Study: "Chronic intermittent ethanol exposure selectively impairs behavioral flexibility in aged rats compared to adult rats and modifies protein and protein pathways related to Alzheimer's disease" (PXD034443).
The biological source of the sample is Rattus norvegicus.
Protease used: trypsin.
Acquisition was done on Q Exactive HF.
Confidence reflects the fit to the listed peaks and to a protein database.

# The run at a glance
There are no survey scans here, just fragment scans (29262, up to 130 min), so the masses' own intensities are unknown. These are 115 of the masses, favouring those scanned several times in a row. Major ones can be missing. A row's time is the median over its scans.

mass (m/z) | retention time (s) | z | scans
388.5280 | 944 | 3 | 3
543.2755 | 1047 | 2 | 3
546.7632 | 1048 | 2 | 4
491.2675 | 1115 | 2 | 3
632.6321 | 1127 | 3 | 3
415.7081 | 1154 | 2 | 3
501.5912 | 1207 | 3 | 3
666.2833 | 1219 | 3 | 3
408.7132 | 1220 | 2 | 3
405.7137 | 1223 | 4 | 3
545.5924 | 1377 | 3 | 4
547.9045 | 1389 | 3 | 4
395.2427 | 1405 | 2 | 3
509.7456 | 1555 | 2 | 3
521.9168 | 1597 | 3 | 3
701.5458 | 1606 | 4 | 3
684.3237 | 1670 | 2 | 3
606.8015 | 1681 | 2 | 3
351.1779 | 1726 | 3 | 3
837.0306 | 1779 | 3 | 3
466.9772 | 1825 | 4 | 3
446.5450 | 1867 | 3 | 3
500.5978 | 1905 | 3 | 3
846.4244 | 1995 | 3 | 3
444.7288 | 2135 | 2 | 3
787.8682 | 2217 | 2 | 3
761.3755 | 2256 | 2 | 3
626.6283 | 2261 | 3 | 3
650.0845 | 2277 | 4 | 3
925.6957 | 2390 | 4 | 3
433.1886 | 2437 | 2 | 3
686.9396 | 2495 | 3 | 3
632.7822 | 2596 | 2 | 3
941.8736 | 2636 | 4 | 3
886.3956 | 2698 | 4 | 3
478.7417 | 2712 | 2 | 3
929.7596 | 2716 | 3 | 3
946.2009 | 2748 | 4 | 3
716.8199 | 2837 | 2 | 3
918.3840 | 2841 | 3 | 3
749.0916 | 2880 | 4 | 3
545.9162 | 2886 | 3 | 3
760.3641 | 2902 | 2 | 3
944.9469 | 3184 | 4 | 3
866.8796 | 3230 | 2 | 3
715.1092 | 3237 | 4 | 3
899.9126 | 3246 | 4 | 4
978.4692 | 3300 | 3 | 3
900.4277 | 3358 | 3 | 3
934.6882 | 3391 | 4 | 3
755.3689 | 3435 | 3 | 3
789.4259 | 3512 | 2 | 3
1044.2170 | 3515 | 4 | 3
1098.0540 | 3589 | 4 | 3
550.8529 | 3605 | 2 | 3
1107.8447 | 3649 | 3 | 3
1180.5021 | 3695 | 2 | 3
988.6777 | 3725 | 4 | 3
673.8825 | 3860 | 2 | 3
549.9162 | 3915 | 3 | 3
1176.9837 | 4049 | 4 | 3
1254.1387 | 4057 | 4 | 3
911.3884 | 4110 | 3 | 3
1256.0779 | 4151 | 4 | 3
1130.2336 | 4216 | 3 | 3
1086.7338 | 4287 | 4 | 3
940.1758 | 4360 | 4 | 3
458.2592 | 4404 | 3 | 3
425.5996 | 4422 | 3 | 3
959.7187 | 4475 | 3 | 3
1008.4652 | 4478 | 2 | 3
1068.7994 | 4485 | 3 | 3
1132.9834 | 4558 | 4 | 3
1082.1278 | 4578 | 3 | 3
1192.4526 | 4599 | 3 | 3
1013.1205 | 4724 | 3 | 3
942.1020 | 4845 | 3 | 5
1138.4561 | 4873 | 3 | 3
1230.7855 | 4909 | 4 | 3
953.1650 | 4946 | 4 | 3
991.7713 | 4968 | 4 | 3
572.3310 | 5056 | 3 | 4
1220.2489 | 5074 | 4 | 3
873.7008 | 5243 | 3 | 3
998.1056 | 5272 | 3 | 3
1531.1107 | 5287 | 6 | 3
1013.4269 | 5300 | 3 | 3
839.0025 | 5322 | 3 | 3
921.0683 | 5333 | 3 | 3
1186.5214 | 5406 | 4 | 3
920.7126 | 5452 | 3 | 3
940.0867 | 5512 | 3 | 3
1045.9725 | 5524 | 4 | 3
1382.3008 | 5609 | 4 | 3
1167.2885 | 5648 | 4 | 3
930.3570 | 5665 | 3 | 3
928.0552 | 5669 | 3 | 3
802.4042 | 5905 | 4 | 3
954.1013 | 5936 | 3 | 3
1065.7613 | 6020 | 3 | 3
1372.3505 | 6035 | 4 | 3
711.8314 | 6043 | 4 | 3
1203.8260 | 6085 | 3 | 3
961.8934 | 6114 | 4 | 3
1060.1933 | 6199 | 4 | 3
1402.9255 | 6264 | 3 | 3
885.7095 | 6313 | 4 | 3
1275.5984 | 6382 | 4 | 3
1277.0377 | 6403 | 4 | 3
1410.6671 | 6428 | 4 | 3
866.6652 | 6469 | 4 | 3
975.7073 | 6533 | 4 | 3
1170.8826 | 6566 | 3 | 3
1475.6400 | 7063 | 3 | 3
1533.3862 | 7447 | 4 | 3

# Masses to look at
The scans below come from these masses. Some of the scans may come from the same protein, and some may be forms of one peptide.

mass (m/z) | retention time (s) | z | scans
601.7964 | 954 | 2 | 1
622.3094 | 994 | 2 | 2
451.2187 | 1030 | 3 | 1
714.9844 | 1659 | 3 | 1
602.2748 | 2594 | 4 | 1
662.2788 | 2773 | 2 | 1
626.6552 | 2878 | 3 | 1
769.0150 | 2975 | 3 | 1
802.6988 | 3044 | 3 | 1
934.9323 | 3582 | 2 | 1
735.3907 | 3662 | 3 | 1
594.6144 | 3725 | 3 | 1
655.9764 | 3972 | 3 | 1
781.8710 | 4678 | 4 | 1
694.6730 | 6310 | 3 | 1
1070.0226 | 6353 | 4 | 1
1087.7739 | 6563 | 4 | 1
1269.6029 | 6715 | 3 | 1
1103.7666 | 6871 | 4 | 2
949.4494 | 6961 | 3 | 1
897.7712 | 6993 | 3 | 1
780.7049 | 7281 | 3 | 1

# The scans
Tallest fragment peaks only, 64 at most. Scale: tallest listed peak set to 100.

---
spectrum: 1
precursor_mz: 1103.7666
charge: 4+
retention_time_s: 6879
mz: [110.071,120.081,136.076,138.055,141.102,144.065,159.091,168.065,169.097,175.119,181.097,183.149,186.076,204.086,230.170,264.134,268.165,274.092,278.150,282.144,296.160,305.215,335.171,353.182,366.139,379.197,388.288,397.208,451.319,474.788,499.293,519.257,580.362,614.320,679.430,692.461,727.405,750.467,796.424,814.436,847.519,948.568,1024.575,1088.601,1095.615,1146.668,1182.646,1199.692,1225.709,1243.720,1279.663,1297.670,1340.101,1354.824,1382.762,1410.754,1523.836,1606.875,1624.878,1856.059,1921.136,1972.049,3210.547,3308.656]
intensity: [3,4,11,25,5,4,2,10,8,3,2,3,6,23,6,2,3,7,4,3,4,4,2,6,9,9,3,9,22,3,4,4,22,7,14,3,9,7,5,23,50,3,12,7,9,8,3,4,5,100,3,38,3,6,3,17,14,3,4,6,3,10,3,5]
Matches:
1. [+304.2071]-GHDLSPLASDILTNTS[+79.9663]GS[+79.9663]MDEGDDYLPPTTPAVEK[+304.2071] | 25%
2. [+304.2071]-GHDLSPLASDILTNT[+79.9663]SGS[+79.9663]MDEGDDYLPPTTPAVEK[+304.2071] | 15%
3. [+304.2071]-GHDLSPLASDILTNT[+79.9663]S[+79.9663]GSMDEGDDYLPPTTPAVEK[+304.2071] | 15%
4. [+304.2071]-GHDLSPLASDILTNTSGS[+79.9663]MDEGDDY[+79.9663]LPPTTPAVEK[+304.2071] | 15%
Localization is not certain.
Protein: Microtubule-associated protein 2 (Map2, P15146), if the peptide is right
Interpreted peaks under the best match:
* 110.071 = immonium H
* 136.076 = immonium Y
* 141.102 = PA-CO internal
* 169.097 = PA internal
* 268.165 = PAV internal
* 278.150 = PPT-H2O internal
* 296.160 = PPT internal
* 305.215 = intact tag
* 397.208 = PPTT internal
* 451.319 = y1
* 474.788 = y6++
* 499.293 = b2
* 580.362 = y2
* 614.320 = b3
* 679.430 = y3
* 727.405 = b4
* 750.467 = y4
* 796.424 = b5-H2O
* 814.436 = b5
* 847.519 = y5
* 948.568 = y6
* 1024.575 = b7
* 1095.615 = b8
* 1146.668 = y8
* 1182.646 = b9
* 1225.709 = y9-H2O
* 1243.720 = y9
* 1279.663 = b10-H2O
* 1297.670 = b10
* 1382.762 = a11
* 1410.754 = b11
* 1523.836 = b12
* 1606.875 = b13-H2O
* 1624.878 = b13

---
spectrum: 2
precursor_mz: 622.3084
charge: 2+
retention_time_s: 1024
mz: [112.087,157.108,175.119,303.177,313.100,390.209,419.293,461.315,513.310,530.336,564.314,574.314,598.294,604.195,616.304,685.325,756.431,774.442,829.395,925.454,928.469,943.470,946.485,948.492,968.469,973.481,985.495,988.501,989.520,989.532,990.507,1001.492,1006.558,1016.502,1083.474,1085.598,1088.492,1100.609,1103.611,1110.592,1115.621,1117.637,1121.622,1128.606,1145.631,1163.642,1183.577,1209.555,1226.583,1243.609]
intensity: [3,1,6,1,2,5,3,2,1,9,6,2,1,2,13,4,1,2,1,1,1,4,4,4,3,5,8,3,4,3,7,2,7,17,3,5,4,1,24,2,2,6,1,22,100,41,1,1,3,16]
Matches:
1. [+304.2071]-RS[+79.9663]PESQR | 90%
Protein: Glucocorticoid-induced transcript 1 protein (Glcci1, A0A0G2JU60)
Interpreted peaks:
* 112.087 = immonium R-NH3
* 157.108 = y1-H2O
* 175.119 = y1
* 303.177 = y2
* 390.209 = y3
* 461.315 = b1
* 530.336 = b2-H3PO4
* 598.294 = y5-H2O
* 616.304 = y5
* 685.325 = y6-H3PO4
* 756.431 = b4-H3PO4
* 1243.609 = prec

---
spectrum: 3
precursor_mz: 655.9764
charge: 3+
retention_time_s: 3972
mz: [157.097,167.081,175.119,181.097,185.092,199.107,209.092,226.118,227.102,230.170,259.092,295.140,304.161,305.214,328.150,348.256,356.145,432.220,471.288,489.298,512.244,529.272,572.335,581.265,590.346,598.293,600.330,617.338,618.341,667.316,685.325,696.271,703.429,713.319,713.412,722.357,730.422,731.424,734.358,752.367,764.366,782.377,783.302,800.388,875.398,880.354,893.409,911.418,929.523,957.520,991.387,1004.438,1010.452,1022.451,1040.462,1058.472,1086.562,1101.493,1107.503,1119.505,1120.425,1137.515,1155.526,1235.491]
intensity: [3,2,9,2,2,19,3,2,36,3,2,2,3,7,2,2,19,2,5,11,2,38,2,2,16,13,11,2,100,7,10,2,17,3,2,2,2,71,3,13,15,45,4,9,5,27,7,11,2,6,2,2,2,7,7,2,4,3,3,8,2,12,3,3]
Matches:
1. [+304.2071]-PSELPEEPSS[+79.9663]PQER | 99%
Protein: Microtubule-associated protein 2 (Map2, P15146)
Interpreted peaks:
* 157.097 = PS-CO internal
* 167.081 = PS-H2O internal
* 175.119 = y1
* 185.092 = PS internal
* 199.107 = PE-CO internal
* 209.092 = PE-H2O internal
* 226.118 = PQ internal
* 227.102 = PE internal
* 259.092 = EE internal
* 304.161 = y2
* 305.214 = intact tag
* 356.145 = PEE internal
* 432.220 = y3
* 471.288 = b2-H2O
* 489.298 = b2
* 512.244 = y4-NH3
* 529.272 = y4
* 590.346 = a3
* 598.293 = y5-H3PO4
* 600.330 = b3-H2O
* 618.341 = b3
* 685.325 = y6-H3PO4
* 696.271 = y5
* 703.429 = a4
* 713.412 = b4-H2O
* 731.424 = b4
* 782.377 = y7-H3PO4
* 783.302 = y6
* 880.354 = y7
* 911.418 = y8-H3PO4
* 929.523 = a6
* 957.520 = b6
* 991.387 = y8-H2O
* 1040.462 = y9-H3PO4
* 1086.562 = b7
* 1120.425 = y9-H2O
* 1137.515 = y10-H3PO4
* 1235.491 = y10

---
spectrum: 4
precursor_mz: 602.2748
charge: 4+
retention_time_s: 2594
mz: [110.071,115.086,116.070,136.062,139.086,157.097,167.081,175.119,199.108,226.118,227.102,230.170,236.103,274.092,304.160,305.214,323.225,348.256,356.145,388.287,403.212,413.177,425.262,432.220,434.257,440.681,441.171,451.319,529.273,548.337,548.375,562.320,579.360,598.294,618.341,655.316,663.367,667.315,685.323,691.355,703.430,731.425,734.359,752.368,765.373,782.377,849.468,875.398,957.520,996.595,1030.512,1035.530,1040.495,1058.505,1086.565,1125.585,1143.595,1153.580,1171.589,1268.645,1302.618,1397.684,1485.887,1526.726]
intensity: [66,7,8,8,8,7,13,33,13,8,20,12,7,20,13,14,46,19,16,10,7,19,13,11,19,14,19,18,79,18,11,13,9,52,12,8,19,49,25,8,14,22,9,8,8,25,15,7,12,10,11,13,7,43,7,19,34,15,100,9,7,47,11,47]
Relative to scan 3, this peptide measures about 440.16 Da heavier. Recurring here: scan 3's y1, y2, y3 and y4. Shifted by that mass: that scan's b3 to 1058.505 (b7 here), b4 to 1171.589 (b8 here), b6 to 1397.684 (b10 here), b7 to 1526.726 (b11 here).
Matches:
1. [+304.2071]-TSDHPSELPEEPSS[+79.9663]PQER | 95%
Protein: Microtubule-associated protein 2 (Map2, P15146)
Interpreted peaks:
* 110.071 = immonium H
* 175.119 = y1
* 199.108 = PE-CO internal
* 226.118 = PQ internal
* 227.102 = PE internal
* 304.160 = y2
* 305.214 = intact tag
* 356.145 = PEE internal
* 432.220 = y3
* 440.681 = y7++
* 529.273 = y4
* 598.294 = y5-H3PO4
* 685.323 = y6-H3PO4
* 782.377 = y7-H3PO4
* 1030.512 = a7
* 1040.495 = b7-H2O
* 1058.505 = b7
* 1143.595 = a8
* 1153.580 = b8-H2O
* 1171.589 = b8
* 1268.645 = b9
* 1397.684 = b10
* 1526.726 = b11

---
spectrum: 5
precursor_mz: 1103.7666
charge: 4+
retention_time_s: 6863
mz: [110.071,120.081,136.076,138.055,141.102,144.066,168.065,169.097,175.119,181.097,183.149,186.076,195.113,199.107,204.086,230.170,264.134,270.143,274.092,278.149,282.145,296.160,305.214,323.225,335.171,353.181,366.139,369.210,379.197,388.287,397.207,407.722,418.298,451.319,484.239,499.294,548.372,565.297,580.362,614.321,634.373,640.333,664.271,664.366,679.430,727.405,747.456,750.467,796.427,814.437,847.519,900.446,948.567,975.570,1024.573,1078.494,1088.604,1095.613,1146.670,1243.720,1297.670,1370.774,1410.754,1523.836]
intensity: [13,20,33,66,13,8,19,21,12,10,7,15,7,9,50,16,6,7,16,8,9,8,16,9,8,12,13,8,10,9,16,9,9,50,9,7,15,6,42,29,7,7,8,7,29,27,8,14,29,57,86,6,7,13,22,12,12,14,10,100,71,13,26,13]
Matches:
1. [+304.2071]-GHDLSPLASDILTNTS[+79.9663]GS[+79.9663]MDEGDDYLPPTTPAVEK[+304.2071] | 25%
2. [+304.2071]-GHDLSPLASDILT[+79.9663]NTS[+79.9663]GSMDEGDDYLPPTTPAVEK[+304.2071] | 10%
3. [+304.2071]-GHDLSPLASDILTNT[+79.9663]SGS[+79.9663]MDEGDDYLPPTTPAVEK[+304.2071] | 10%
4. [+304.2071]-GHDLSPLASDILTNT[+79.9663]S[+79.9663]GSMDEGDDYLPPTTPAVEK[+304.2071] | 10%
Localization is not certain.
Protein: Microtubule-associated protein 2 (Map2, P15146), if the peptide is right
Interpreted peaks under the best match:
* 110.071 = immonium H
* 136.076 = immonium Y
* 141.102 = PA-CO internal
* 169.097 = PA internal
* 181.097 = PT-H2O internal
* 195.113 = PP internal
* 199.107 = PT internal
* 270.143 = TPA internal
* 278.149 = PPT-H2O internal
* 296.160 = PPT internal
* 305.214 = intact tag
* 369.210 = SPLA internal
* 397.207 = PPTT internal
* 407.722 = b5++
* 451.319 = y1
* 484.239 = PLASD internal
* 499.294 = b2
* 565.297 = PPTTPA internal
* 580.362 = y2
* 614.321 = b3
* 640.333 = b10-H2O++
* 679.430 = y3
* 727.405 = b4
* 750.467 = y4
* 796.427 = b5-H2O
* 814.437 = b5
* 847.519 = y5
* 948.567 = y6
* 1024.573 = b7
* 1095.613 = b8
* 1146.670 = y8
* 1243.720 = y9
* 1297.670 = b10
* 1410.754 = b11
* 1523.836 = b12

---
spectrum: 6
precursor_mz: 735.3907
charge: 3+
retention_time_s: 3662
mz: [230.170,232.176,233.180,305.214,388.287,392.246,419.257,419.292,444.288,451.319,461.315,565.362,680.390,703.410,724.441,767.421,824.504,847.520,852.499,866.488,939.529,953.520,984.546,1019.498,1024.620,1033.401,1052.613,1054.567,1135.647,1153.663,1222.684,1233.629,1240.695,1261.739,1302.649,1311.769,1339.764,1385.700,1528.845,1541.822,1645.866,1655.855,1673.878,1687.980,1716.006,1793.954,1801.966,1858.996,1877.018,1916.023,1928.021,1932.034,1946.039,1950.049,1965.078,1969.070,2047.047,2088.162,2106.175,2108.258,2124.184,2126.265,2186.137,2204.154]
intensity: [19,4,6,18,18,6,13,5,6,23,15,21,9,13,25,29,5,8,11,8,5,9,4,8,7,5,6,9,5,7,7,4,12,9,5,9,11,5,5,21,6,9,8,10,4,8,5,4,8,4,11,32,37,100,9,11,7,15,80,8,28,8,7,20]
Matches:
1. [+304.2071]-RPPS[+79.9663]QSLTSVSDNK[+304.2071] | 65%
2. [+304.2071]-RPPSQS[+79.9663]LTSVSDNK[+304.2071] | 30%
Localization is not certain.
Protein: SH3 domain-containing kinase-binding protein 1 (Sh3kbp1, A0ABK0LZJ9)
Interpreted peaks under the best match:
* 305.214 = intact tag
* 451.319 = y1
* 461.315 = b1
* 565.362 = y2
* 680.390 = y3
* 724.441 = b4-H3PO4
* 767.421 = y4
* 852.499 = b5-H3PO4
* 866.488 = y5
* 939.529 = b6-H3PO4
* 953.520 = y6
* 1019.498 = b6-H2O
* 1052.613 = b7-H3PO4
* 1054.567 = y7
* 1153.663 = b8-H3PO4
* 1233.629 = b8-H2O
* 1240.695 = b9-H3PO4
* 1339.764 = b10-H3PO4
* 1541.822 = b12-H3PO4
* 1645.866 = y13-H3PO4
* 1655.855 = b13-H3PO4
* 2204.154 = prec

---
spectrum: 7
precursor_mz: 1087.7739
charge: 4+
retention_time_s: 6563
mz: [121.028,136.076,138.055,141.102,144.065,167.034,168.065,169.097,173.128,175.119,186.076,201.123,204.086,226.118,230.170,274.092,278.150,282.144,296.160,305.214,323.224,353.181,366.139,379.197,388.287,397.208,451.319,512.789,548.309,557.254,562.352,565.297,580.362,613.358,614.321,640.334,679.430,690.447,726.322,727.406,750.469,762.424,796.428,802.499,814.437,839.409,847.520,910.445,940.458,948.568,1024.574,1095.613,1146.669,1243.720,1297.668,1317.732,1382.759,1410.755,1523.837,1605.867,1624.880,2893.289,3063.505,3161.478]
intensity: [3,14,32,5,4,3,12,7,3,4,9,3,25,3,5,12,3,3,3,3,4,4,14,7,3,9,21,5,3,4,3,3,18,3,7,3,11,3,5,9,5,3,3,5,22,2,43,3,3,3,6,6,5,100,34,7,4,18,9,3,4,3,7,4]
Matches:
1. [+304.2071]-GHDLSPLASDILTNTSGS[+79.9663]M[+15.9949]DEGDDYLPPTTPAVEK[+304.2071] | 35%
2. [+304.2071]-GHDLSPLASDILTNTS[+79.9663]GSM[+15.9949]DEGDDYLPPTTPAVEK[+304.2071] | 35%
3. [+304.2071]-GHDLSPLASDILTNT[+79.9663]SGSM[+15.9949]DEGDDYLPPTTPAVEK[+304.2071] | 20%
4. [+304.2071]-GHDLSPLASDILTNTSGSM[+15.9949]DEGDDY[+79.9663]LPPTTPAVEK[+304.2071] | 5%
Localization is not certain.
Protein: Microtubule-associated protein 2 (Map2, P15146)
Interpreted peaks under the best match:
* 136.076 = immonium Y
* 141.102 = PA-CO internal
* 169.097 = PA internal
* 173.128 = LS-CO internal
* 201.123 = LS internal
* 278.150 = PPT-H2O internal
* 296.160 = PPT internal
* 305.214 = intact tag
* 397.208 = PPTT internal
* 451.319 = y1
* 512.789 = b7++
* 548.309 = b8++
* 562.352 = y2-H2O
* 565.297 = PPTTPA internal
* 580.362 = y2
* 613.358 = y9-H2O++
* 614.321 = b3
* 640.334 = b10-H2O++
* 679.430 = y3
* 727.406 = b4
* 750.469 = y4
* 762.424 = b12++
* 796.428 = b5-H2O
* 814.437 = b5
* 847.520 = y5
* 948.568 = y6
* 1024.574 = b7
* 1095.613 = b8
* 1146.669 = y8
* 1243.720 = y9
* 1297.668 = b10
* 1382.759 = a11
* 1410.755 = b11
* 1523.837 = b12
* 1624.880 = b13

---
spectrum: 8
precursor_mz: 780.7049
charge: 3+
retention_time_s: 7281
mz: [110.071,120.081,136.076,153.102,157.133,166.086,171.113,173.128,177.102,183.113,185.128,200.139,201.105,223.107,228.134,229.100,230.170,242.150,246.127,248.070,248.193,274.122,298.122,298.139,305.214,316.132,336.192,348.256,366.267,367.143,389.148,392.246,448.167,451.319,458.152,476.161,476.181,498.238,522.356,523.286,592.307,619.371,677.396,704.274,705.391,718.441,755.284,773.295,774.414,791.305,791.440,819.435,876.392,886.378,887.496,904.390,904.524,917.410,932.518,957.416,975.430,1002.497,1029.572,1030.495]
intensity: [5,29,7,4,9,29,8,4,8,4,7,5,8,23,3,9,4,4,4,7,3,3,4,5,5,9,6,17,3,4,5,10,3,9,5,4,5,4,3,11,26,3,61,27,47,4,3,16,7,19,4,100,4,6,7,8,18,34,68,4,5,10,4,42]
Matches:
1. [+304.2071]-SMS[+79.9663]INLPMSC[+57.0215]LDSIALGF | 99%
Protein: Microtubule-associated protein 2 (Map2, P15146)
Interpreted peaks:
* 120.081 = immonium F
* 157.133 = IA-CO internal
* 166.086 = y1
* 171.113 = LG internal
* 185.128 = IA internal
* 200.139 = IN-CO internal
* 201.105 = PM-CO internal
* 223.107 = y2
* 228.134 = IN internal
* 229.100 = PM internal
* 242.150 = ALG internal
* 246.127 = C[+57.0215]L-CO internal
* 248.070 = SC[+57.0215] internal
* 274.122 = C[+57.0215]L internal
* 298.122 = PMS-H2O internal
* 305.214 = intact tag
* 316.132 = PMS internal
* 336.192 = y3
* 389.148 = C[+57.0215]LD internal
* 392.246 = b1
* 476.161 = PMSC[+57.0215] internal
* 476.181 = SC[+57.0215]LD internal
* 523.286 = b2
* 592.307 = b3-H3PO4
* 704.274 = PMSC[+57.0215]LD internal
* 705.391 = b4-H3PO4
* 819.435 = b5-H3PO4
* 917.410 = b5
* 932.518 = b6-H3PO4
* 1002.497 = a6
* 1029.572 = b7-H3PO4
* 1030.495 = b6

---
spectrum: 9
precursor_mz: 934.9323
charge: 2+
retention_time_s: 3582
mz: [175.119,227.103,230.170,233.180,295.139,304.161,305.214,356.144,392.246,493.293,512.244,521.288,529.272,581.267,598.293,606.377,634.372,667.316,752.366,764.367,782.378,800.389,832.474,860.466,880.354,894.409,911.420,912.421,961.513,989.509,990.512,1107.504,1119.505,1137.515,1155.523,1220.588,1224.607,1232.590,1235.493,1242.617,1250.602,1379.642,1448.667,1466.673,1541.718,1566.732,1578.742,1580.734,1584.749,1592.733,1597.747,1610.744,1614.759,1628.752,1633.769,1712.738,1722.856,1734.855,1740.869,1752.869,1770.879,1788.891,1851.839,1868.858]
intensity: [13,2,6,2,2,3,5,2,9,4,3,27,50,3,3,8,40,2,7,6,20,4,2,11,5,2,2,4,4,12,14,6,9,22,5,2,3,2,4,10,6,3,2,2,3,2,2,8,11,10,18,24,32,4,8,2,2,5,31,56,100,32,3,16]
Compared with scan 3, this peptide measures about 97.06 Da lighter. Recurring here: that scan's y1, y2, y4, y7 and y10. Moved by the same mass: that scan's b2 to 392.246 (b1 here), b3 to 521.288 (b2 here), b4 to 634.372 (b3 here), b6 to 860.466 (b5 here), b7 to 989.509 (b6 here).
Matches:
1. [+304.2071]-SELPEEPSS[+79.9663]PQER | 95%
Protein: Microtubule-associated protein 2 (Map2, P15146)
Interpreted peaks:
* 175.119 = y1
* 304.161 = y2
* 305.214 = intact tag
* 356.144 = PEE internal
* 392.246 = b1
* 493.293 = a2
* 512.244 = y4-NH3
* 521.288 = b2
* 529.272 = y4
* 598.293 = y5-H3PO4
* 606.377 = a3
* 634.372 = b3
* 782.378 = y7-H3PO4
* 832.474 = a5
* 860.466 = b5
* 880.354 = y7
* 911.420 = y8-H3PO4
* 961.513 = a6
* 989.509 = b6
* 990.512 = b6 iso1
* 1137.515 = y10-H3PO4
* 1235.493 = y10
* 1242.617 = b9-H3PO4
* 1250.602 = y11-H3PO4
* 1379.642 = y12-H3PO4
* 1868.858 = prec

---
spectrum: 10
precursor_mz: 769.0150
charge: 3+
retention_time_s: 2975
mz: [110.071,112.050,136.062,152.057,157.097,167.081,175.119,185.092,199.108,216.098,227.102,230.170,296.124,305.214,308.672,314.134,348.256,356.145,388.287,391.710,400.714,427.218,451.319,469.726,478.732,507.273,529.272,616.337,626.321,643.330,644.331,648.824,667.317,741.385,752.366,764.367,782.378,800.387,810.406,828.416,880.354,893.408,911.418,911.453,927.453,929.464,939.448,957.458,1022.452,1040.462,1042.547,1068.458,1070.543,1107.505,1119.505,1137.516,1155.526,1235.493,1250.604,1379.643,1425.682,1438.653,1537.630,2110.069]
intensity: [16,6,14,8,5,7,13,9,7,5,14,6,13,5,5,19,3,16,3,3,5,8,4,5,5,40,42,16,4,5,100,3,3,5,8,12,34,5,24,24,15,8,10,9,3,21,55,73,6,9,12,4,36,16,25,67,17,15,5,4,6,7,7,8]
Compared with scan 4, this peptide measures about 101.05 Da lighter. The peaks in common include scan 4's y1 and y4. Shifted by that mass: that scan's b7 to 957.458 (b6 here), b8 to 1070.543 (b7 here), b11 to 1425.682 (b10 here).
Matches:
1. [+304.2071]-SDHPSELPEEPSS[+79.9663]PQER | 85%
2. [+304.2071]-SDHPSELPEEPS[+79.9663]SPQER | 10%
Localization is not certain.
Protein: Microtubule-associated protein 2 (Map2, P15146)
Interpreted peaks under the best match:
* 110.071 = immonium H
* 157.097 = PS-CO internal
* 167.081 = PS-H2O internal
* 175.119 = y1
* 185.092 = PS internal
* 199.108 = PE-CO internal
* 227.102 = PE internal
* 296.124 = PSE-H2O internal
* 305.214 = intact tag
* 314.134 = PSE internal
* 356.145 = PEE internal
* 427.218 = PSEL internal
* 507.273 = b2
* 529.272 = y4
* 616.337 = a3
* 626.321 = b3-H2O
* 644.331 = b3
* 648.824 = b9++
* 741.385 = b4
* 782.378 = y7-H3PO4
* 810.406 = b5-H2O
* 828.416 = b5
* 880.354 = y7
* 911.418 = y8-H3PO4
* 929.464 = a6
* 939.448 = b6-H2O
* 957.458 = b6
* 1040.462 = y9-H3PO4
* 1042.547 = a7
* 1070.543 = b7
* 1137.516 = y10-H3PO4
* 1235.493 = y10
* 1250.604 = y11-H3PO4
* 1379.643 = y12-H3PO4
* 1425.682 = b10

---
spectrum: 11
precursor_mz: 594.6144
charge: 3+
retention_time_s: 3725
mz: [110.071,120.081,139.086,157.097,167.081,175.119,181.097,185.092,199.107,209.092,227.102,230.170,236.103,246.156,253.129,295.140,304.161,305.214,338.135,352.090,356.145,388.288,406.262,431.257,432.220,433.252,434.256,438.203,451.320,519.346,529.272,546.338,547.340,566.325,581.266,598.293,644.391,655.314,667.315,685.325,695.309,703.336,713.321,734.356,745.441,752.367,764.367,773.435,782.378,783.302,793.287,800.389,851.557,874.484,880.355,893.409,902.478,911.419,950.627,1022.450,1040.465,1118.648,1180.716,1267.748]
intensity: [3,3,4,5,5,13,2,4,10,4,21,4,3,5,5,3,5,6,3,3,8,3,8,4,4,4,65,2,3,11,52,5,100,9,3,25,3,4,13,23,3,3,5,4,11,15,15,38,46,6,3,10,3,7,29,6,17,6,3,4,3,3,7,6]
Compared with scan 9, the neutral mass is about 87.03 Da lighter. The peaks in common include that scan's y1, y2, y4 and y7. Moved by the same mass: that scan's b2 to 434.256 (b1 here), b3 to 547.340 (b2 here), b5 to 773.435 (b4 here), b6 to 902.478 (b5 here).
Matches:
1. [+304.2071]-ELPEEPSS[+79.9663]PQER | 98%
Protein: Microtubule-associated protein 2 (Map2, P15146)
Interpreted peaks:
* 157.097 = PS-CO internal
* 167.081 = PS-H2O internal
* 175.119 = y1
* 185.092 = PS internal
* 199.107 = PE-CO internal
* 209.092 = PE-H2O internal
* 227.102 = PE internal
* 304.161 = y2
* 305.214 = intact tag
* 338.135 = PEE-H2O internal
* 352.090 = PSS[+79.9663] internal
* 356.145 = PEE internal
* 406.262 = a1
* 432.220 = y3
* 434.256 = b1
* 519.346 = a2
* 529.272 = y4
* 547.340 = b2
* 598.293 = y5-H3PO4
* 644.391 = b3
* 685.325 = y6-H3PO4
* 745.441 = a4
* 773.435 = b4
* 782.378 = y7-H3PO4
* 783.302 = y6
* 874.484 = a5
* 880.355 = y7
* 902.478 = b5
* 911.419 = y8-H3PO4
* 1040.465 = y9-H3PO4

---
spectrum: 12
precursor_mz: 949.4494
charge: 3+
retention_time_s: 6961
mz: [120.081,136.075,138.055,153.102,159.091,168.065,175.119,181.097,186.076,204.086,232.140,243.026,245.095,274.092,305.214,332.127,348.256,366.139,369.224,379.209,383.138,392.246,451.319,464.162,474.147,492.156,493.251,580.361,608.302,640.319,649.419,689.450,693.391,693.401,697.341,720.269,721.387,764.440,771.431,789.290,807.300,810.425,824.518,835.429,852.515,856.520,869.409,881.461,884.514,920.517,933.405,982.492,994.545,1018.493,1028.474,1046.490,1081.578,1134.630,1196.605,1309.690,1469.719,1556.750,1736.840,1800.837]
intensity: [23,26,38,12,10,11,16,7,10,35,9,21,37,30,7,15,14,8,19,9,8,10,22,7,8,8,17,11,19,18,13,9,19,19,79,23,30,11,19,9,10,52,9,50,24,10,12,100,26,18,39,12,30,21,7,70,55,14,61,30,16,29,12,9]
Matches:
1. [+304.2071]-SM[+15.9949]S[+79.9663]INLPM[+15.9949]SC[+57.0215]LDSIALGFNFGR | 98%
Protein: Microtubule-associated protein 2 (Map2, P15146)
Interpreted peaks:
* 120.081 = immonium F
* 175.119 = y1
* 232.140 = y2
* 245.095 = PM[+15.9949] internal
* 305.214 = intact tag
* 332.127 = PM[+15.9949]S internal
* 379.209 = y3
* 392.246 = b1
* 492.156 = PM[+15.9949]SC[+57.0215] internal
* 493.251 = y4
* 608.302 = b3-H3PO4
* 640.319 = y5
* 697.341 = y6
* 720.269 = PM[+15.9949]SC[+57.0215]LD internal
* 721.387 = b4-H3PO4
* 810.425 = y7
* 835.429 = b5-H3PO4
* 869.409 = b5-CH4SO
* 881.461 = y8
* 933.405 = b5
* 982.492 = b6-CH4SO
* 994.545 = y9
* 1018.493 = a6
* 1028.474 = b6-H2O
* 1046.490 = b6
* 1081.578 = y10
* 1196.605 = y11
* 1309.690 = y12
* 1469.719 = y13
* 1556.750 = y14
* 1736.840 = y16-CH4SO
* 1800.837 = y16

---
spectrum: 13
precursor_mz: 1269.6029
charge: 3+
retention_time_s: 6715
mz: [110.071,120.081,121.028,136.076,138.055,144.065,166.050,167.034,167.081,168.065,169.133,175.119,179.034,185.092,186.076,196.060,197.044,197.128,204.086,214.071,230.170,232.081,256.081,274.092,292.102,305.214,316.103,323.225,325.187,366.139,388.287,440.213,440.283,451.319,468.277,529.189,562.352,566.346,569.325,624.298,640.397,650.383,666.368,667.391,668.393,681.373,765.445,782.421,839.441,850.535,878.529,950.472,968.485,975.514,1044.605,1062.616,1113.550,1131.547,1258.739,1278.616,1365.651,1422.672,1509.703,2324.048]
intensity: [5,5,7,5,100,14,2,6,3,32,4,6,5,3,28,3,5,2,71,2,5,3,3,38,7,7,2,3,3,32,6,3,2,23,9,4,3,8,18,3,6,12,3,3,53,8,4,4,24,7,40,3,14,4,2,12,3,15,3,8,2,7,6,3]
Matches:
1. [+304.2071]-YTVPLPSPVQDSENLS[+79.9663]GESGSFYEGTDDK[+304.2071] | 55%
2. [+304.2071]-YTVPLPSPVQDS[+79.9663]ENLSGESGSFYEGTDDK[+304.2071] | 40%
Localization is not certain.
Protein: Microtubule-associated protein 2 (Map2, P15146)
Interpreted peaks under the best match:
* 120.081 = immonium F
* 136.076 = immonium Y
* 167.081 = PS-H2O internal
* 169.133 = VP-CO internal
* 185.092 = PS internal
* 197.128 = VP internal
* 305.214 = intact tag
* 325.187 = PVQ internal
* 440.213 = PVQD internal
* 440.283 = a1
* 451.319 = y1
* 468.277 = b1
* 566.346 = y2
* 569.325 = b2
* 624.298 = PSPVQD internal
* 640.397 = a3
* 650.383 = b3-H2O
* 668.393 = b3
* 681.373 = y3
* 765.445 = b4
* 782.421 = y4
* 839.441 = y5
* 850.535 = a5
* 878.529 = b5
* 950.472 = y6-H2O
* 968.485 = y6
* 1044.605 = b7-H2O
* 1062.616 = b7
* 1131.547 = y7
* 1258.739 = b9
* 1278.616 = y8
* 1365.651 = y9
* 1422.672 = y10
* 1509.703 = y11

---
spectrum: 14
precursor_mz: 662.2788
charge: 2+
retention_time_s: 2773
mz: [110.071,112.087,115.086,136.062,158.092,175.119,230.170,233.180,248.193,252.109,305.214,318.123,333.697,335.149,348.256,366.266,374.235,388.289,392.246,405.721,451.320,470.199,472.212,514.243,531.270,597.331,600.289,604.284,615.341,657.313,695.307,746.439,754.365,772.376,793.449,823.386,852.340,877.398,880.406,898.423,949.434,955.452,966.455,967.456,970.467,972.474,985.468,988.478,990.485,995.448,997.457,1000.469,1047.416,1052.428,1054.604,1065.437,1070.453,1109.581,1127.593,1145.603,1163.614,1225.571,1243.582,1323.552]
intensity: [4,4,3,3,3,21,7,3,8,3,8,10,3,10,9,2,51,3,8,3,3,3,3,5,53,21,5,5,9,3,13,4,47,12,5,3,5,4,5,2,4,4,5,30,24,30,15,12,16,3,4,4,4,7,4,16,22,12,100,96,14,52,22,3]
Matches:
1. [+304.2071]-S[+79.9663]PGS[+79.9663]PVC[+57.0215]R | 95%
Protein: Glucocorticoid-induced transcript 1 protein (Glcci1, A0A0G2JU60)
Interpreted peaks:
* 112.087 = immonium R-NH3
* 158.092 = y1-NH3
* 175.119 = y1
* 305.214 = intact tag
* 318.123 = y2-NH3
* 335.149 = y2
* 472.212 = b1
* 514.243 = y4-NH3
* 531.270 = y4
* 600.289 = y5-H3PO4
* 657.313 = y6-H3PO4
* 695.307 = b4-H3PO4
* 754.365 = y7-H3PO4
* 852.340 = y7
* 1323.552 = prec

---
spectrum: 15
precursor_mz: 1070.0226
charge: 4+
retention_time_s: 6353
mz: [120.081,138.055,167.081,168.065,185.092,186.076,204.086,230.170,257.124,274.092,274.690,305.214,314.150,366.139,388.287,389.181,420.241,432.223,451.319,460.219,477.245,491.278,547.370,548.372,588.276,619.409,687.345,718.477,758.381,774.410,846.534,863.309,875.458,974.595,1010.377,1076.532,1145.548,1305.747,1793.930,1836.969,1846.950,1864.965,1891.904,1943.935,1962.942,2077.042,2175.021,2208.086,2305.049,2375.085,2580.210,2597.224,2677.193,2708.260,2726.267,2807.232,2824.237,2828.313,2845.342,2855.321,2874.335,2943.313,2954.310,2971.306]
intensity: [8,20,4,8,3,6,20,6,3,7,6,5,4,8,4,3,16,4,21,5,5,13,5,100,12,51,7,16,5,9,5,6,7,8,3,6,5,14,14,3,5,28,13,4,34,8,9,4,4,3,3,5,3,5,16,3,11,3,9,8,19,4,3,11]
Matches:
1. [+304.2071]-DAPWTSNS[+79.9663]SEK[+304.2071]APDMSSSEEFPSFGAQVAPK[+304.2071] | 55%
2. [+304.2071]-DAPWTSNSS[+79.9663]EK[+304.2071]APDMSSSEEFPSFGAQVAPK[+304.2071] | 35%
3. [+304.2071]-DAPWTS[+79.9663]NSSEK[+304.2071]APDMSSSEEFPSFGAQVAPK[+304.2071] | 5%
Localization is not certain.
Protein: Vigilin (Hdlbp, A6JR04)
Interpreted peaks under the best match:
* 120.081 = immonium F
* 167.081 = PS-H2O internal
* 185.092 = PS internal
* 257.124 = GAQ internal
* 274.690 = y2++
* 305.214 = intact tag
* 389.181 = PSFG internal
* 420.241 = b1
* 451.319 = y1
* 460.219 = PSFGA internal
* 491.278 = b2
* 548.372 = y2
* 588.276 = PSFGAQ internal
* 619.409 = y3
* 718.477 = y4
* 774.410 = b4
* 846.534 = y5
* 875.458 = b5
* 974.595 = y7
* 1076.532 = b7
* 1145.548 = b8-H3PO4
* 1305.747 = y10
* 1793.930 = b11-H3PO4
* 1864.965 = b12-H3PO4
* 1891.904 = b11
* 1962.942 = b12
* 2077.042 = b14-H3PO4
* 2175.021 = b14
* 2208.086 = b15-H3PO4
* 2375.085 = b16-H2O
* 2807.232 = b20-H2O
* 2874.335 = b21-H3PO4
* 2954.310 = b21-H2O

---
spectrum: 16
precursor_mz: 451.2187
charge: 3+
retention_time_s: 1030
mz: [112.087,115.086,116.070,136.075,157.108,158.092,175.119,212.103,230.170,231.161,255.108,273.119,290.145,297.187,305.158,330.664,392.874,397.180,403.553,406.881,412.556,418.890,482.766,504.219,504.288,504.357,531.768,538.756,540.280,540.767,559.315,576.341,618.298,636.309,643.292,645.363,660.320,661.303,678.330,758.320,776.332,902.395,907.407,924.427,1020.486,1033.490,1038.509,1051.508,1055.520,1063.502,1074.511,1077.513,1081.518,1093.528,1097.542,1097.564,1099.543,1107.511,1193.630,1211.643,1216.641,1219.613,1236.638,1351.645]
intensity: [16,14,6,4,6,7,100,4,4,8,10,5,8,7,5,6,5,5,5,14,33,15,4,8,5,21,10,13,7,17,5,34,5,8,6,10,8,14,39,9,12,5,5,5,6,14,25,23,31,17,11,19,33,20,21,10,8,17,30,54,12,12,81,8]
Matches:
1. [+304.2071]-RDS[+79.9663]YRDR | 98%
Protein: RNA binding motif protein 26 (Rbm26, D3ZRC3)
Interpreted peaks:
* 112.087 = immonium R-NH3
* 136.075 = immonium Y
* 157.108 = y1-H2O
* 158.092 = y1-NH3
* 175.119 = y1
* 231.161 = b1++
* 273.119 = y2-NH3
* 290.145 = y2
* 305.158 = y4++
* 397.180 = y6-H3PO4++
* 482.766 = b5-H3PO4++
* 540.280 = b6-H3PO4++
* 559.315 = b2-NH3
* 576.341 = b2
* 645.363 = b3-H3PO4
* 678.330 = y5-H3PO4
* 1351.645 = prec

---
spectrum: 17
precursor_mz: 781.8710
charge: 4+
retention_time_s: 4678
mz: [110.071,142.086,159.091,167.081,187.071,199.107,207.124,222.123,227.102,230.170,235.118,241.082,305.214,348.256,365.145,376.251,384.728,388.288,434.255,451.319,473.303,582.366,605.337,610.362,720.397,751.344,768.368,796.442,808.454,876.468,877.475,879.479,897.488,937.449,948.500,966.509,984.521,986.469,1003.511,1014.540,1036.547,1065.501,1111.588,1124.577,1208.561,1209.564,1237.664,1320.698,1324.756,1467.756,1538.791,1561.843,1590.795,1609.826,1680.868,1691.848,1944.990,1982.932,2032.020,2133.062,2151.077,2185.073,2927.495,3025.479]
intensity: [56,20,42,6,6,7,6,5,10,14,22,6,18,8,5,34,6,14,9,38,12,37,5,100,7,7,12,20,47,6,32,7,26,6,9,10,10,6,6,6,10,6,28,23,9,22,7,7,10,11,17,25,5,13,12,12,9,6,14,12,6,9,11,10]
Matches:
1. [+304.2071]-APHWTSAS[+79.9663]LTEAAAHPHS[+79.9663]PEMK[+304.2071] | 95%
Protein: Microtubule-associated protein 2 (Map2, P15146)
Interpreted peaks:
* 110.071 = immonium H
* 159.091 = immonium W
* 199.107 = PE-CO internal
* 207.124 = PH-CO internal
* 227.102 = PE internal
* 235.118 = PH internal
* 305.214 = intact tag
* 348.256 = a1
* 376.251 = b1
* 451.319 = y1
* 473.303 = b2
* 582.366 = y2
* 610.362 = b3
* 796.442 = b4
* 808.454 = y4
* 877.475 = y5-H3PO4
* 879.479 = b5-H2O
* 897.488 = b5
* 966.509 = b6-H2O
* 984.521 = b6
* 986.469 = y15-H3PO4++
* 1014.540 = y6-H3PO4
* 1065.501 = y17-H3PO4++
* 1111.588 = y7-H3PO4
* 1124.577 = b8-H3PO4
* 1209.564 = y7
* 1237.664 = b9-H3PO4
* 1467.756 = b11-H3PO4
* 1538.791 = b12-H3PO4
* 1590.795 = y12-H3PO4
* 1609.826 = b13-H3PO4
* 1680.868 = b14-H3PO4
* 1691.848 = y13-H3PO4

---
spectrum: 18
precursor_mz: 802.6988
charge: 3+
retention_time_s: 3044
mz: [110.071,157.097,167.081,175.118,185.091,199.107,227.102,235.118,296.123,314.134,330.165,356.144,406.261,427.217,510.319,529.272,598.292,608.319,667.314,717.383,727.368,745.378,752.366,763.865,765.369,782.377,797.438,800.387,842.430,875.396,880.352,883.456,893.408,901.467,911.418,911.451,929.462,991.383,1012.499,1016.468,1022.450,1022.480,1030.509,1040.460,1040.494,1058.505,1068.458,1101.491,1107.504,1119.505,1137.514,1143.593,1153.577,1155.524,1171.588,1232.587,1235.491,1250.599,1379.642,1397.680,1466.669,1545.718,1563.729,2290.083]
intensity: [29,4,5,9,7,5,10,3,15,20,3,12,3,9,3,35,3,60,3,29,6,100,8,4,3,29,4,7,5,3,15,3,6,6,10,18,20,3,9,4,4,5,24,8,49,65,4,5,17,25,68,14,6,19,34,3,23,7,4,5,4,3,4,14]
The same neutral mass as scan 4, in a different charge state, but 8 min later. Recurring here: that scan's b7, b8, b10, y1 and y4.
Matches:
1. [+304.2071]-TSDHPSELPEEPSS[+79.9663]PQER | 95%
Protein: Microtubule-associated protein 2 (Map2, P15146)
Interpreted peaks:
* 110.071 = immonium H
* 157.097 = PS-CO internal
* 167.081 = PS-H2O internal
* 175.118 = y1
* 185.091 = PS internal
* 199.107 = PE-CO internal
* 227.102 = PE internal
* 235.118 = HP internal
* 296.123 = PSE-H2O internal
* 314.134 = PSE internal
* 330.165 = SEL internal
* 356.144 = PEE internal
* 406.261 = b1
* 427.217 = PSEL internal
* 529.272 = y4
* 598.292 = y5-H3PO4
* 608.319 = b3
* 717.383 = a4
* 727.368 = b4-H2O
* 745.378 = b4
* 763.865 = b11++
* 782.377 = y7-H3PO4
* 842.430 = b5
* 880.352 = y7
* 901.467 = a6
* 911.418 = y8-H3PO4
* 911.451 = b6-H2O
* 929.462 = b6
* 991.383 = y8-H2O
* 1030.509 = a7
* 1040.460 = y9-H3PO4
* 1040.494 = b7-H2O
* 1058.505 = b7
* 1137.514 = y10-H3PO4
* 1143.593 = a8
* 1153.577 = b8-H2O
* 1171.588 = b8
* 1235.491 = y10
* 1250.599 = y11-H3PO4
* 1379.642 = y12-H3PO4
* 1397.680 = b10
* 1466.669 = y13-H3PO4
* 1563.729 = y14-H3PO4

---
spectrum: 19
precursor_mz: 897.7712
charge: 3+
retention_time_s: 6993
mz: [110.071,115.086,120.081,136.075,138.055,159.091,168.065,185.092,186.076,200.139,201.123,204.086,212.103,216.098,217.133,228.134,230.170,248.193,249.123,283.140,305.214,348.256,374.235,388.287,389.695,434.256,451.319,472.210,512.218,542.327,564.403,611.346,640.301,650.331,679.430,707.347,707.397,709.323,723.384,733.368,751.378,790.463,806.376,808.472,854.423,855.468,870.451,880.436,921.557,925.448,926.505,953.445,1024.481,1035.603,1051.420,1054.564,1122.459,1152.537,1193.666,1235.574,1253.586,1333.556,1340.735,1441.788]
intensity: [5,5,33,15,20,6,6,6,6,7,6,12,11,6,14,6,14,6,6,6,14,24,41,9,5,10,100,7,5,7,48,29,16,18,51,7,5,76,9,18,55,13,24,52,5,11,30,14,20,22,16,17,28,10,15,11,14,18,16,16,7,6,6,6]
Matches:
1. [+304.2071]-S[+79.9663]PAS[+79.9663]PFAQTFGTNLEDIK[+304.2071] | 99%
Protein: Microtubule-associated protein 2 (Map2, P15146)
Interpreted peaks:
* 120.081 = immonium F
* 200.139 = NL-CO internal
* 216.098 = TN internal
* 228.134 = NL internal
* 249.123 = TF internal
* 305.214 = intact tag
* 451.319 = y1
* 472.210 = b1
* 542.327 = b3-H3PO4
* 564.403 = y2
* 640.301 = b3
* 679.430 = y3
* 709.323 = b4-H3PO4
* 790.463 = y4-H2O
* 806.376 = b5-H3PO4
* 808.472 = y4
* 921.557 = y5
* 953.445 = b6-H3PO4
* 1024.481 = b7-H3PO4
* 1035.603 = y6
* 1051.420 = b6
* 1122.459 = b7
* 1152.537 = b8-H3PO4
* 1193.666 = y8
* 1253.586 = b9-H3PO4
* 1333.556 = b9-H2O
* 1340.735 = y9
* 1441.788 = y10

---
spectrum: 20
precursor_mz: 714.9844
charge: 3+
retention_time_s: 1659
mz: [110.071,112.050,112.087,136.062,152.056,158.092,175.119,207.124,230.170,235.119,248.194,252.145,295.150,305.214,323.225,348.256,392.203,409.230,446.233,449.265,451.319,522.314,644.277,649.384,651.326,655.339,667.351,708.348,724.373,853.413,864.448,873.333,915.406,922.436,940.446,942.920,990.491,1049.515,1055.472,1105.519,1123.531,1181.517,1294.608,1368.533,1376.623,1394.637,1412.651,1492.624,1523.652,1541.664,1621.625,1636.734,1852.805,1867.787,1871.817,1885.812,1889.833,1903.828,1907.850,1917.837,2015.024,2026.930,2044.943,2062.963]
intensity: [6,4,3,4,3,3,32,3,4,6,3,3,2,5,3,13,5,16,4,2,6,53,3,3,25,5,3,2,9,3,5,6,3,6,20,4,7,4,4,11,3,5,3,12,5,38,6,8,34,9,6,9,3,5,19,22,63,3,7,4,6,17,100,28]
Matches:
1. [+304.2071]-GSSDGRGS[+79.9663]DSESDLPHR | 98%
Protein: LIM and calponin homology domains 1 (Limch1, A0A8I5XVC5)
Interpreted peaks:
* 110.071 = immonium H
* 112.087 = immonium R-NH3
* 158.092 = y1-NH3
* 175.119 = y1
* 207.124 = PH-CO internal
* 235.119 = PH internal
* 295.150 = y2-NH3
* 305.214 = intact tag
* 392.203 = y3-NH3
* 409.230 = y3
* 449.265 = b2
* 522.314 = y4
* 651.326 = b4
* 708.348 = b5
* 724.373 = y6
* 853.413 = y7
* 864.448 = b6
* 922.436 = y8-H2O
* 940.446 = y8
* 990.491 = b8-H3PO4
* 1055.472 = y9
* 1105.519 = b9-H3PO4
* 1181.517 = y11-H3PO4
* 1394.637 = y13-H3PO4
* 1492.624 = y13
* 1523.652 = b13-H3PO4
* 1621.625 = b13
* 1636.734 = b14-H3PO4

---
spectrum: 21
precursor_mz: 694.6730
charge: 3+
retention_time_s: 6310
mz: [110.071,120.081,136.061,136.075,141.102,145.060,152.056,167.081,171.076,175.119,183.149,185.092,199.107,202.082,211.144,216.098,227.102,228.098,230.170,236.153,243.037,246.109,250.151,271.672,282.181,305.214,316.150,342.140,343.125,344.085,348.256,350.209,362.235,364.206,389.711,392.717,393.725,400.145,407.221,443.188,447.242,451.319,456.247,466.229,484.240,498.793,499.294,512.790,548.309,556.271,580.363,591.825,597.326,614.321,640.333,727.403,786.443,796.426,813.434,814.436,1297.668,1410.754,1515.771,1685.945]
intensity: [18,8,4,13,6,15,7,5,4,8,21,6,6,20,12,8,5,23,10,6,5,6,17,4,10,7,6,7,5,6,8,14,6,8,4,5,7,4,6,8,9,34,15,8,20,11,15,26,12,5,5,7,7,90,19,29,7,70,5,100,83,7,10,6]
Matches:
1. [+304.2071]-GHDLSPLASDILTNTS[+79.9663]G | 90%
Protein: Microtubule-associated protein 2 (Map2, P15146)
Interpreted peaks:
* 110.071 = immonium H
* 145.060 = y2-H3PO4
* 167.081 = SP-H2O internal
* 183.149 = PL-CO internal
* 185.092 = SP internal
* 211.144 = PL internal
* 216.098 = TN internal
* 243.037 = y2
* 246.109 = y3-H3PO4
* 250.151 = b2++
* 282.181 = PLA internal
* 305.214 = intact tag
* 316.150 = DLS internal
* 344.085 = y3
* 362.235 = b1
* 364.206 = b4++
* 447.242 = b6-H2O++
* 456.247 = b6++
* 484.240 = PLASD internal
* 499.294 = b2
* 512.790 = b7++
* 548.309 = b8++
* 591.825 = b9++
* 597.326 = PLASDI internal
* 614.321 = b3
* 640.333 = b10-H2O++
* 727.403 = b4
* 786.443 = a5
* 796.426 = b5-H2O
* 814.436 = b5
* 1297.668 = b10
* 1410.754 = b11

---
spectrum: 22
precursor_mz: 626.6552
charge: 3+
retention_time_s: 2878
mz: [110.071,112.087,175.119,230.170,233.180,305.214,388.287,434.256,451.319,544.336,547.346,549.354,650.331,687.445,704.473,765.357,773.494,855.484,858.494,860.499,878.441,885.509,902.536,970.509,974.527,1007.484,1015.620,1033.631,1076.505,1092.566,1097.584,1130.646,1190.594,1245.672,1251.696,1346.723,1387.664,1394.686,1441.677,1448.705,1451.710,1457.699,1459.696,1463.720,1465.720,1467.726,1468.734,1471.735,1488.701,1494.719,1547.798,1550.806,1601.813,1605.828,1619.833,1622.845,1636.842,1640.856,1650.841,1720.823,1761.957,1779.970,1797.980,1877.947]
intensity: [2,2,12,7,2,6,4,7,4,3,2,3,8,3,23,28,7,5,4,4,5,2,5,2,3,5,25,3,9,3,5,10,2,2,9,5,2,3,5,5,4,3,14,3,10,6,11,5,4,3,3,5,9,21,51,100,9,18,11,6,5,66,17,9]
Matches:
1. [+304.2071]-ETDDIES[+79.9663]PK[+304.2071]R | 99%
Protein: LIM and calponin homology domains 1 (Limch1, A0A8I5XVC5)
Interpreted peaks:
* 112.087 = immonium R-NH3
* 175.119 = y1
* 305.214 = intact tag
* 434.256 = b1
* 650.331 = b3
* 687.445 = y3-NH3
* 704.473 = y3
* 765.357 = b4
* 773.494 = y4-H3PO4
* 878.441 = b5
* 902.536 = y5-H3PO4
* 1007.484 = b6
* 1015.620 = y6-H3PO4
* 1076.505 = b7-H3PO4
* 1130.646 = y7-H3PO4
* 1245.672 = y8-H3PO4
* 1346.723 = y9-H3PO4
* 1877.947 = prec

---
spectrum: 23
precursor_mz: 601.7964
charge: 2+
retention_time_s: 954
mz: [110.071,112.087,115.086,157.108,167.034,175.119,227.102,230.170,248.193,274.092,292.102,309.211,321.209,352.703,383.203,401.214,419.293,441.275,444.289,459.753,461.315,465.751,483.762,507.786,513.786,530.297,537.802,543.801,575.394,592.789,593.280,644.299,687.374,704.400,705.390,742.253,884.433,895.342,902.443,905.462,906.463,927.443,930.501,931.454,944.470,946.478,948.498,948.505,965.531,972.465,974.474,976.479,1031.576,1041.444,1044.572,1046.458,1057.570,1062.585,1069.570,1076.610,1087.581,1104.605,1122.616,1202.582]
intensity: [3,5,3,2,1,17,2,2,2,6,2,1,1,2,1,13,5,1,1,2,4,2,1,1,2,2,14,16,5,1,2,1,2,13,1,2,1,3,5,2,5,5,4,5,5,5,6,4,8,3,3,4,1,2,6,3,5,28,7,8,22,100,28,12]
Matches:
1. [+304.2071]-RSSS[+79.9663]PER | 30%
Protein: Glucocorticoid-induced transcript 1 protein (Glcci1, A0A0G2JU60), if the peptide is right
Interpreted peaks:
* 112.087 = immonium R-NH3
* 157.108 = y1-H2O
* 175.119 = y1
* 352.703 = b4-H3PO4++
* 383.203 = y3-H2O
* 401.214 = y3
* 461.315 = b1
* 465.751 = b6-H3PO4++
* 592.789 = prec-H2O++
* 593.280 = prec-NH3++
* 644.299 = y6-H3PO4
* 704.400 = b4-H3PO4
* 930.501 = b6-H3PO4
* 1202.582 = prec

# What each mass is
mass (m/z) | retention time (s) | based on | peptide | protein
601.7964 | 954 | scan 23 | [+304.2071]-RSSS[+79.9663]PER (only a guess) | Glcci1, if the peptide is right
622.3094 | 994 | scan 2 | [+304.2071]-RS[+79.9663]PESQR | Glcci1
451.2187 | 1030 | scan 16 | [+304.2071]-RDS[+79.9663]YRDR | Rbm26
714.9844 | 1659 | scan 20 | [+304.2071]-GSSDGRGS[+79.9663]DSESDLPHR | Limch1
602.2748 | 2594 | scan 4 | [+304.2071]-TSDHPSELPEEPSS[+79.9663]PQER | Map2
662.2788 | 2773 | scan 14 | [+304.2071]-S[+79.9663]PGS[+79.9663]PVC[+57.0215]R | Glcci1
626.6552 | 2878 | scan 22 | [+304.2071]-ETDDIES[+79.9663]PK[+304.2071]R | Limch1
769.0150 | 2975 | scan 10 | [+304.2071]-SDHPSELPEEPSS[+79.9663]PQER (site uncertain) | Map2
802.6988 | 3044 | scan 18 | [+304.2071]-TSDHPSELPEEPSS[+79.9663]PQER | Map2
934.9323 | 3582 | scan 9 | [+304.2071]-SELPEEPSS[+79.9663]PQER | Map2
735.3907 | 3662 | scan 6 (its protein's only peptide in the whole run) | [+304.2071]-RPPS[+79.9663]QSLTSVSDNK[+304.2071] (site uncertain) | Sh3kbp1 (rests on one peptide)
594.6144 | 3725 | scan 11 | [+304.2071]-ELPEEPSS[+79.9663]PQER | Map2
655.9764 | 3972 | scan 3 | [+304.2071]-PSELPEEPSS[+79.9663]PQER | Map2
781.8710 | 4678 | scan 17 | [+304.2071]-APHWTSAS[+79.9663]LTEAAAHPHS[+79.9663]PEMK[+304.2071] | Map2
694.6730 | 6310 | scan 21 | [+304.2071]-GHDLSPLASDILTNTS[+79.9663]G | Map2
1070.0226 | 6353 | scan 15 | [+304.2071]-DAPWTSNS[+79.9663]SEK[+304.2071]APDMSSSEEFPSFGAQVAPK[+304.2071] (site uncertain) | Hdlbp
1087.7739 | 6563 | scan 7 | [+304.2071]-GHDLSPLASDILTNTSGS[+79.9663]M[+15.9949]DEGDDYLPPTTPAVEK[+304.2071] (site uncertain) | Map2
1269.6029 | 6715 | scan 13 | [+304.2071]-YTVPLPSPVQDSENLS[+79.9663]GESGSFYEGTDDK[+304.2071] (site uncertain) | Map2
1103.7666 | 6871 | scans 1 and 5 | [+304.2071]-GHDLSPLASDILTNTS[+79.9663]GS[+79.9663]MDEGDDYLPPTTPAVEK[+304.2071] (only a guess) | Map2, if the peptide is right
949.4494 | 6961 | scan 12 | [+304.2071]-SM[+15.9949]S[+79.9663]INLPM[+15.9949]SC[+57.0215]LDSIALGFNFGR | Map2
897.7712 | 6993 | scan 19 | [+304.2071]-S[+79.9663]PAS[+79.9663]PFAQTFGTNLEDIK[+304.2071] | Map2
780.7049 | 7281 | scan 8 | [+304.2071]-SMS[+79.9663]INLPMSC[+57.0215]LDSIALGF | Map2

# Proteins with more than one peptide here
- Scans 2 and 14: 2 peptides of Glucocorticoid-induced transcript 1 protein (Glcci1, A0A0G2JU60). These scans cover residues 117-123 and 132-139 of its 534 residues. Scan 23 may belong here too.
- Scans 3, 4, 7, 8, 9, 10, 11, 12, 13, 17, 18, 19 and 21: 12 peptides of Microtubule-associated protein 2 (Map2, P15146). These scans cover residues 11-32, 221-238, 644-661, 702-758 and 878-906 of its 1861 residues. Scans 1 and 5 may belong here too.
- Scans 20 and 22: 2 peptides of LIM and calponin homology domains 1 (Limch1, A0A8I5XVC5). These scans cover residues 163-172 and 224-240 of its 1561 residues.